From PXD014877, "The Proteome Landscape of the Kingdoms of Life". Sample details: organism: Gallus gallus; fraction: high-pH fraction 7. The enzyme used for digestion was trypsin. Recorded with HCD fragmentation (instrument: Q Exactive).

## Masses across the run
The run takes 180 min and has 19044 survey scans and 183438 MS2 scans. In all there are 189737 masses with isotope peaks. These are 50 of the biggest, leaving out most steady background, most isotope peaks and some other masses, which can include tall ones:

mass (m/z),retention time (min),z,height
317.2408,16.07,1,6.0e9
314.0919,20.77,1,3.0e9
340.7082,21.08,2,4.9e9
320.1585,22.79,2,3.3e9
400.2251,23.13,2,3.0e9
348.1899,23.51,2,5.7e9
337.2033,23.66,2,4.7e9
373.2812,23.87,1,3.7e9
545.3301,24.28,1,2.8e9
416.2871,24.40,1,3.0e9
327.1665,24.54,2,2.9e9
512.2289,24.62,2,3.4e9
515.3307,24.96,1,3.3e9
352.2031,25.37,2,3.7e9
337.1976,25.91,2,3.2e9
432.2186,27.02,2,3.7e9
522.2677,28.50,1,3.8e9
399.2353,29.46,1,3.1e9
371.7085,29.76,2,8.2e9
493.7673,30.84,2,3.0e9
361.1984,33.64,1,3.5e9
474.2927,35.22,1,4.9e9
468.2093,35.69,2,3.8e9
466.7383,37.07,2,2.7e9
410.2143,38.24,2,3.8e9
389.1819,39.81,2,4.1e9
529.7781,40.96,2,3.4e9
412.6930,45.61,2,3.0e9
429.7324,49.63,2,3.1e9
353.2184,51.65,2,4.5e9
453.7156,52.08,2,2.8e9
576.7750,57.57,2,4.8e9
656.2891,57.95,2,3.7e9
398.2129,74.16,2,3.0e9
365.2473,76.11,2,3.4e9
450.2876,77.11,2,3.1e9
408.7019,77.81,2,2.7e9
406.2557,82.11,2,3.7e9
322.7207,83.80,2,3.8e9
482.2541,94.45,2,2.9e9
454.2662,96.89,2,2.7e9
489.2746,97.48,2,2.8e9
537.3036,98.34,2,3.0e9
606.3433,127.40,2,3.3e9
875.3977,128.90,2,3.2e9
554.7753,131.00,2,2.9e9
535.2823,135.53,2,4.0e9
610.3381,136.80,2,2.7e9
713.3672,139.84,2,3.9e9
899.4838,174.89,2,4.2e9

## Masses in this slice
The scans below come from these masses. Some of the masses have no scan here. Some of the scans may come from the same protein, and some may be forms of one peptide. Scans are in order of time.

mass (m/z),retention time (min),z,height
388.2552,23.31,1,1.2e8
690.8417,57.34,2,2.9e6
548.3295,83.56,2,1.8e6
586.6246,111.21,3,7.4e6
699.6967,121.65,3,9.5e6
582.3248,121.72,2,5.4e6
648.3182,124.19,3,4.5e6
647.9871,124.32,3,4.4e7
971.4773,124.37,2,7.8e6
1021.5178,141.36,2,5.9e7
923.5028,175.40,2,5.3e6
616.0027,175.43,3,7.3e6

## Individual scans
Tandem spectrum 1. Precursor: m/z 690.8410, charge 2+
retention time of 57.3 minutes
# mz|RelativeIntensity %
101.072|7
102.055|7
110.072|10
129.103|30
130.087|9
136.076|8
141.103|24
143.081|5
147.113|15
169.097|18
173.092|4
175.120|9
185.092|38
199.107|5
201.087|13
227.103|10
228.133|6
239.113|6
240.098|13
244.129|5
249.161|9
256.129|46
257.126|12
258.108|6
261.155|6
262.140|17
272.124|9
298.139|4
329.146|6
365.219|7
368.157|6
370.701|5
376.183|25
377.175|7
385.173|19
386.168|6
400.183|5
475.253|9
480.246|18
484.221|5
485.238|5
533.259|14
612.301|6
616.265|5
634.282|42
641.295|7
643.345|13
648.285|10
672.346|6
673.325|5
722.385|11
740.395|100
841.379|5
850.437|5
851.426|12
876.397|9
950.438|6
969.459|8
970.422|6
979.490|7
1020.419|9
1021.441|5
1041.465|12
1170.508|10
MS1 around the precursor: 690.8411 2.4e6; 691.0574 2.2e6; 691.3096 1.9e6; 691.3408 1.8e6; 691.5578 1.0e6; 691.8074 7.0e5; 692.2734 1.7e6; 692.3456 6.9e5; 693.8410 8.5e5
Sequence: (ac)-AAAEQQPPAVDGGK (99%)
Assignments: 147.113 y1; 261.155 y3; 376.183 y4; 475.253 y5; 643.345 y7; 740.395 y8; 370.701 y8^2; 185.092 b2; 256.129 b3; 385.173 b4; 641.295 b6; 129.103 y1-H2O; 130.087 y1-NH3; 244.129 y3-NH3; 722.385 y8-H2O; 850.437 y9-H2O; 851.426 y9-NH3; 979.490 y10-NH3; 228.133 a3; 141.103 PA-CO internal; 143.081 AA internal; 169.097 PA internal; 173.092 AE-CO internal; 201.087 AE internal; 240.098 EQ-H2O internal; 257.126 QQ internal; 258.108 EQ internal; 272.124 AAE internal; 329.146 AEQ internal; 365.219 PPAV internal; 368.157 EQQ-H2O internal; 386.168 EQQ internal; 400.183 AAEQ internal; 480.246 PPAVD internal; 101.072 Imm-Q; 102.055 Imm-E
Probably mixed in: IPEAEDELGHDR/2 at m/z 690.82, with 175.120 y1; 841.379 y7; 970.422 y8; 1041.465 y9; 1170.508 y10

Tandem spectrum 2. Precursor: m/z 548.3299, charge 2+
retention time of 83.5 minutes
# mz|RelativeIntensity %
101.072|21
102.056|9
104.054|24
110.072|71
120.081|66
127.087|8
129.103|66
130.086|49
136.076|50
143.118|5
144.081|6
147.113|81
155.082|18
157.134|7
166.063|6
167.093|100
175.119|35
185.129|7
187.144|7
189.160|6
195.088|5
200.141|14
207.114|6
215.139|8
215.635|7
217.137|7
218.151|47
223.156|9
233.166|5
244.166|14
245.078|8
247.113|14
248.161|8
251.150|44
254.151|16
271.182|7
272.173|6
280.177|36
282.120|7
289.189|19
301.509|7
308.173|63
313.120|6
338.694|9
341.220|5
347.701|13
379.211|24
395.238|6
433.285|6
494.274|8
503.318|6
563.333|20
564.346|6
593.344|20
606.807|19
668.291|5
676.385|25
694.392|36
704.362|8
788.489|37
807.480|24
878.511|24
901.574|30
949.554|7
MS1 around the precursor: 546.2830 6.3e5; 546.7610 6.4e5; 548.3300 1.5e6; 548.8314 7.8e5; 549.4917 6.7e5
Sequence: H(cam)LSVVTLAAK (90%)
Assignments: 147.113 y1; 218.151 y2; 289.189 y3; 503.318 y5; 788.489 y8; 901.574 y9; 308.173 b2; 494.274 b4; 593.344 b5; 694.392 b6; 347.701 b6^2; 807.480 b7; 878.511 b8; 949.554 b9; 129.103 y1-H2O; 130.086 y1-NH3; 200.141 y2-H2O; 676.385 b6-H2O; 338.694 b6-H2O^2; 395.238 b7-H2O^2; 167.093 a1; 280.177 a2; 157.134 LA-CO internal; 185.129 LA internal; 187.144 TL-CO internal; 215.139 TL internal; 110.072 Imm-H

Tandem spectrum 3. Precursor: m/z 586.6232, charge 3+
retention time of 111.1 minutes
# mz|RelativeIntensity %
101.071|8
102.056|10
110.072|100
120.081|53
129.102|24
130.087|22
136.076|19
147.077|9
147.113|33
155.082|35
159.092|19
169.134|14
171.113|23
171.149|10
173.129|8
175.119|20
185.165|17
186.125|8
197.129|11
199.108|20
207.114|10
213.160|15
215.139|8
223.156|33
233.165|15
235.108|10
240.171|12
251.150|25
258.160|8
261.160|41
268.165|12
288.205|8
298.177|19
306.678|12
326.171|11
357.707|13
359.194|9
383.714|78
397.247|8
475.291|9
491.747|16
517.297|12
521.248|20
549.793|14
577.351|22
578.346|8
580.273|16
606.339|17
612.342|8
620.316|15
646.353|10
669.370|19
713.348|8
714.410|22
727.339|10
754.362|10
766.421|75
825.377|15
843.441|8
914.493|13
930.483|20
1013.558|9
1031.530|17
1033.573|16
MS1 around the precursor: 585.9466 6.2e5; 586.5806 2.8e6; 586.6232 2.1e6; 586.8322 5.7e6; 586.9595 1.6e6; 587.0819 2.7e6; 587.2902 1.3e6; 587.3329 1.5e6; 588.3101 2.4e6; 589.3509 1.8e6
Sequence: HLEEAFTSEHW(kyn)LVR (85%)
Assignments: 175.119 y1; 577.351 y4; 714.410 y5; 357.707 y5^2; 843.441 y6; 930.483 y7; 1031.530 y8; 754.362 y12^2; 251.150 b2; 580.273 b5; 727.339 b6; 223.156 a2; 102.056 Imm-E; 110.072 Imm-H; 120.081 Imm-F; 159.092 Imm-W

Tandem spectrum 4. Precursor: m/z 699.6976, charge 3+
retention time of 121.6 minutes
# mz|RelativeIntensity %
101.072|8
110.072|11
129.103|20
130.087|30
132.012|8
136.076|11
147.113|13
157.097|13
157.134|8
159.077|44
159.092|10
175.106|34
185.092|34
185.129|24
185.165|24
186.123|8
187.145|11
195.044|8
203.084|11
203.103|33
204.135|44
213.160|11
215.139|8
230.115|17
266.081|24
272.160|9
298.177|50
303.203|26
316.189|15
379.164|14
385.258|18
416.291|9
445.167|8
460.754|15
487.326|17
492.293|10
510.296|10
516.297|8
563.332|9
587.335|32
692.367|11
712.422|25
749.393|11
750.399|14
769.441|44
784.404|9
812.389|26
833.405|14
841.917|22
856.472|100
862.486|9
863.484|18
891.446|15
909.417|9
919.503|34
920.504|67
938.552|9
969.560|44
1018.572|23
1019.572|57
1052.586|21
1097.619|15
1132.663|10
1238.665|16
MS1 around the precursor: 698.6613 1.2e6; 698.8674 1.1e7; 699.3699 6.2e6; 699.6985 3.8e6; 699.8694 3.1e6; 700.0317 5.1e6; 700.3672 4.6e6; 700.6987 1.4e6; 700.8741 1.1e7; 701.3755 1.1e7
Sequence: TTLVDNNTWNNSHIALVGK (99%)
Assignments: 147.113 y1; 204.135 y2; 303.203 y3; 416.291 y4; 487.326 y5; 1052.586 y10; 1238.665 y11; 784.404 y14^2; 841.917 y15^2; 891.446 y16^2; 203.103 b2; 316.189 b3; 129.103 y1-H2O; 130.087 y1-NH3; 186.123 y2-H2O; 833.405 y15-NH3^2; 185.092 b2-H2O; 298.177 b3-H2O; 175.106 a2; 445.167 DNNT internal; 110.072 Imm-H; 159.092 Imm-W

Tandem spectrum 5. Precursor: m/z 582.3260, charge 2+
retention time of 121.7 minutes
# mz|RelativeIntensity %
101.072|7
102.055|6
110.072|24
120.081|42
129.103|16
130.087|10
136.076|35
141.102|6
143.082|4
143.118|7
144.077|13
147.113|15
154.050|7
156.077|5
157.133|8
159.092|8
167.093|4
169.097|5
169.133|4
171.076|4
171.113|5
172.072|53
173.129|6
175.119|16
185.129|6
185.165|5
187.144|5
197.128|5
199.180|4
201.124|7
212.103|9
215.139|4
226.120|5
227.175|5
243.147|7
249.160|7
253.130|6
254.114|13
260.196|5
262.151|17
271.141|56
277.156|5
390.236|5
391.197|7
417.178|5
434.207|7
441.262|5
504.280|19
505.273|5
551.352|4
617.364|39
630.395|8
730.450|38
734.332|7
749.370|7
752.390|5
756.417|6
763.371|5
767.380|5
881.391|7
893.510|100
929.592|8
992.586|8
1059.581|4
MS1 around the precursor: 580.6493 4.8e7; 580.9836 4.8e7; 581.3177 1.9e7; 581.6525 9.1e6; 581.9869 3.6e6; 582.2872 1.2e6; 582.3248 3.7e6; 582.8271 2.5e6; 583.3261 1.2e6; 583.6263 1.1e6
Sequence: NGVYIILESR (99%)
Assignments: 175.119 y1; 262.151 y2; 391.197 y3; 504.280 y4; 617.364 y5; 730.450 y6; 893.510 y7; 992.586 y8; 172.072 b2; 271.141 b3; 434.207 b4; 253.130 b3-H2O; 254.114 b3-NH3; 417.178 b4-NH3; 144.077 a2; 243.147 a3; 199.180 II-CO internal; 227.175 II internal; 249.160 YI-CO internal; 277.156 YI internal; 102.055 Imm-E; 136.076 Imm-Y

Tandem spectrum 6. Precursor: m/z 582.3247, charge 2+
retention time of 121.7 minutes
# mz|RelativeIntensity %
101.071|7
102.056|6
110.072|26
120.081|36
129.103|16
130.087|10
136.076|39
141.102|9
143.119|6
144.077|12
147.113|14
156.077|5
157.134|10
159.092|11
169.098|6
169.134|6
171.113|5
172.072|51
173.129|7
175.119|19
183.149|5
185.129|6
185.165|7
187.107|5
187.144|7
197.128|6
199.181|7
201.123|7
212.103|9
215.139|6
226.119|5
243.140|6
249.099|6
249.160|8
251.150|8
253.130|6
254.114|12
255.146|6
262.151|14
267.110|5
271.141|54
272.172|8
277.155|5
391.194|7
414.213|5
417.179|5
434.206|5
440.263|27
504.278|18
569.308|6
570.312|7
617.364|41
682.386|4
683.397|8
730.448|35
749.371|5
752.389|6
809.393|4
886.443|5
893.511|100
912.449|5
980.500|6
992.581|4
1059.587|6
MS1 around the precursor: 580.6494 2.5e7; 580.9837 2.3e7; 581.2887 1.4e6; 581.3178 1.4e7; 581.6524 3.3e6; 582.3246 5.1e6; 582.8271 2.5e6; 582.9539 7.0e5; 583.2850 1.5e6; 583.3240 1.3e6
The same precursor as scan 5 and at about the same time. Shared peaks include scan 5's y1, y2, y3, y4, y5, y6, y7 and y8.
Sequence: NGVYIILESR (99%)
Assignments: 175.119 y1; 262.151 y2; 391.194 y3; 504.278 y4; 617.364 y5; 730.448 y6; 893.511 y7; 992.581 y8; 172.072 b2; 271.141 b3; 434.206 b4; 253.130 b3-H2O; 254.114 b3-NH3; 417.179 b4-NH3; 144.077 a2; 249.160 YI-CO internal; 277.155 YI internal; 102.056 Imm-E; 136.076 Imm-Y

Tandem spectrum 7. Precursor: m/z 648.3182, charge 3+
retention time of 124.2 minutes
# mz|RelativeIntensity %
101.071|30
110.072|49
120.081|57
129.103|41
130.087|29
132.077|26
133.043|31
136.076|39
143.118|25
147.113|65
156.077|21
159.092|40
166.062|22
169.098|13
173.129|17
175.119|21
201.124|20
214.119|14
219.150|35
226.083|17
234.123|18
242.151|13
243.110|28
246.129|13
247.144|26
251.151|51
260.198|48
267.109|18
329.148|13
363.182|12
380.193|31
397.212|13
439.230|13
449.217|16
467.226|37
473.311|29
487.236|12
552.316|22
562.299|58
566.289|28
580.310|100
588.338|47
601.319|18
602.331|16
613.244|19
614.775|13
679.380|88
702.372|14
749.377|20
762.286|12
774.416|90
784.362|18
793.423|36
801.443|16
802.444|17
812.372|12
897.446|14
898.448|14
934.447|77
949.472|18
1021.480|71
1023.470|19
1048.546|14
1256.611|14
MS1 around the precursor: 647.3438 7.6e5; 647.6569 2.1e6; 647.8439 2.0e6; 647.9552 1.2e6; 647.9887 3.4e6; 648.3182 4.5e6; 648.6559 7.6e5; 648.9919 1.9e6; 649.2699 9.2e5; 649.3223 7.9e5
Sequence: IHESLVNQSC(cam)WDNVLK selected as M+1 (70%); or IHESLVNQ(deam)SC(cam)WDNVLK (20%)
A deamidated peptide is hard to tell from a heavier isotope of the unmodified one.
Assignments (best match): 147.113 y1; 260.198 y2; 473.311 y4; 588.338 y5; 774.416 y6; 934.447 y7; 1021.480 y8; 251.151 b2; 380.193 b3; 467.226 b4; 580.310 b5; 679.380 b6; 793.423 b7; 397.212 b7^2; 129.103 y1-H2O; 130.087 y1-NH3; 449.217 b4-H2O; 562.299 b5-H2O; 439.230 a4; 552.316 a5; 173.129 SL-CO internal; 201.124 SL internal; 214.119 VN internal; 243.110 NQ internal; 267.109 HE internal; 329.148 DNV internal; 101.071 Imm-Q; 110.072 Imm-H; 133.043 Imm-C(cam); 159.092 Imm-W

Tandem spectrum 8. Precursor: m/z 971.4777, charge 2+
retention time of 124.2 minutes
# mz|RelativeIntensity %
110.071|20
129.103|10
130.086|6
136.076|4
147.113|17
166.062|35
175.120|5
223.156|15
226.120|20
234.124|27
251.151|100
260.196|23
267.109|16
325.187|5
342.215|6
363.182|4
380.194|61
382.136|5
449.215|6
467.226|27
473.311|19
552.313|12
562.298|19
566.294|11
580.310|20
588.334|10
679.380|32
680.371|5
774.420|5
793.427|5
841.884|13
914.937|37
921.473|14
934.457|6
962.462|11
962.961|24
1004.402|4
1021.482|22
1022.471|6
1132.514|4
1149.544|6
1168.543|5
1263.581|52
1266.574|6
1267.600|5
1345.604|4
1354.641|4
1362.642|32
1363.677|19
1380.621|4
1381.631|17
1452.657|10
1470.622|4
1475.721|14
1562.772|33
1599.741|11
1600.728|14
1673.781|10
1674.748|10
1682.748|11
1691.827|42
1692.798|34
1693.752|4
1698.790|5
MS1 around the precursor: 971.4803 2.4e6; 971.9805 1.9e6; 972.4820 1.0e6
Sequence: IHESLVNQSC(cam)WDNVLK (99%)
Assignments: 147.113 y1; 260.196 y2; 473.311 y4; 588.334 y5; 774.420 y6; 934.457 y7; 1021.482 y8; 1149.544 y9; 1263.581 y10; 1362.642 y11; 1475.721 y12; 1562.772 y13; 1691.827 y14; 914.937 y15^2; 251.151 b2; 380.194 b3; 467.226 b4; 580.310 b5; 679.380 b6; 793.427 b7; 921.473 b8; 1168.543 b10; 1354.641 b11; 1682.748 b14; 841.884 b14^2; 129.103 y1-H2O; 130.086 y1-NH3; 1132.514 y9-NH3; 1345.604 y11-NH3; 1673.781 y14-H2O; 1674.748 y14-NH3; 449.215 b4-H2O; 562.298 b5-H2O; 223.156 a2; 552.313 a5; 962.462 parent-H2O^2; 962.961 parent-NH3^2; 267.109 HE internal; 110.071 Imm-H

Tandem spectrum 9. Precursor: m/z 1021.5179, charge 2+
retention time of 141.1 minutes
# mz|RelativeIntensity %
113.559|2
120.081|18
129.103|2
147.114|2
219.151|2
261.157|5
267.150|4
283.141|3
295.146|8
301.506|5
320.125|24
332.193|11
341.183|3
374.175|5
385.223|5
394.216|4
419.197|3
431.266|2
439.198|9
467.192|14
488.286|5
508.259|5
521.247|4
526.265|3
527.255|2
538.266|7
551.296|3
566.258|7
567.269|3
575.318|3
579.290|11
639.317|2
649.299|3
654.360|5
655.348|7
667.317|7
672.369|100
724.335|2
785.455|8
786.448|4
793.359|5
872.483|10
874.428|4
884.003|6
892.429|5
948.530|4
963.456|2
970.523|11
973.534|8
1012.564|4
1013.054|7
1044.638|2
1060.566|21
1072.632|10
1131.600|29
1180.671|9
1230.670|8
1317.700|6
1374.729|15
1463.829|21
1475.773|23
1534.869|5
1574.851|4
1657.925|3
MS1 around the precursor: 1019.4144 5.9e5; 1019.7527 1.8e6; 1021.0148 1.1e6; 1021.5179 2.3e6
Sequence: no peptide assigned

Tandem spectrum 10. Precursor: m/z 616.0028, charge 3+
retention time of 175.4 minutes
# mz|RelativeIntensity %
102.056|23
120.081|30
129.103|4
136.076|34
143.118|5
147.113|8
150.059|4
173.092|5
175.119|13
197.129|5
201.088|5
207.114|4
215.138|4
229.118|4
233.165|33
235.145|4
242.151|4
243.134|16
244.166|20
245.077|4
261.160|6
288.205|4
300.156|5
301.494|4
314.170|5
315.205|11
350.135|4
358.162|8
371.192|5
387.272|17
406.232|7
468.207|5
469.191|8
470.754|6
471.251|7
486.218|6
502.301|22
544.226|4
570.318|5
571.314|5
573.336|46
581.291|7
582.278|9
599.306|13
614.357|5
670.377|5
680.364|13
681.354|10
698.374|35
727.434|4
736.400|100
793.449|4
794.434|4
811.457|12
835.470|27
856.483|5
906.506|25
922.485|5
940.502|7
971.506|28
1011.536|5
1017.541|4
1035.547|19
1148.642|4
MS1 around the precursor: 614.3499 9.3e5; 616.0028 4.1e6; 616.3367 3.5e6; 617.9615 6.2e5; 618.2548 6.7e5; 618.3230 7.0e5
Sequence: QLEDLVIEAVYADVLR (99%)
Assignments: 175.119 y1; 288.205 y2; 387.272 y3; 502.301 y4; 573.336 y5; 736.400 y6; 835.470 y7; 906.506 y8; 1035.547 y9; 1148.642 y10; 242.151 b2; 371.192 b3; 486.218 b4; 599.306 b5; 698.374 b6; 811.457 b7; 940.502 b8; 1011.536 b9; 1017.541 y9-H2O; 468.207 b4-H2O; 469.191 b4-NH3; 581.291 b5-H2O; 582.278 b5-NH3; 680.364 b6-H2O; 681.354 b6-NH3; 793.449 b7-H2O; 794.434 b7-NH3; 922.485 b8-H2O; 571.314 a5; 670.377 a6; 173.092 EA-CO internal; 201.088 EA internal; 215.138 LE-CO internal; 229.118 DL internal; 243.134 LE internal; 245.077 ED internal; 300.156 EAV internal; 314.170 IEA internal; 350.135 YAD internal; 358.162 LED internal; 102.056 Imm-E; 136.076 Imm-Y

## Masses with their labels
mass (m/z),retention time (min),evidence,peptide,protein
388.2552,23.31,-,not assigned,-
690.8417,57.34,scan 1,(ac)-AAAEQQPPAVDGGK,COMMD1
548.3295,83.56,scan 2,H(cam)LSVVTLAAK,COPS7A
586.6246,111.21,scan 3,HLEEAFTSEHW(kyn)LVR,STT3B
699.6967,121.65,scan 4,TTLVDNNTWNNSHIALVGK,STT3B (or a close relative)
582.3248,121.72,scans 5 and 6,NGVYIILESR,TBXAS1
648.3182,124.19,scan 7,IHESLVNQSC(cam)WDNVLK selected as M+1 (uncertain),COMMD1
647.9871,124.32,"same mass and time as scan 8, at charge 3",IHESLVNQSC(cam)WDNVLK,COMMD1
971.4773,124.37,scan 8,IHESLVNQSC(cam)WDNVLK,COMMD1
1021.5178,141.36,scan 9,not assigned,-
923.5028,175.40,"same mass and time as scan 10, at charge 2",QLEDLVIEAVYADVLR,COPS7A
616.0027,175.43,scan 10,QLEDLVIEAVYADVLR,COPS7A

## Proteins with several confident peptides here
- Scans 1, 7 and 8: 2 peptides of COMM domain-containing protein 1 (COMMD1, A0A8V0YX63). These scans cover residues 2-15 and 167-182 of its 251 residues.
- Scans 2 and 10: 2 peptides of COP9 signalosome complex subunit 7a (COPS7A, Q9UBW8, Homo sapiens). These scans cover residues 98-107 and 127-142 of its 275 residues.
- Scans 3 and 4: 2 peptides of Dolichyl-diphosphooligosaccharide--protein glycosyltransferase subunit STT3B (STT3B, E1BTD5). These scans cover residues 593-611 and 730-743 of its 801 residues. 1 of the peptides could also come from a close relative.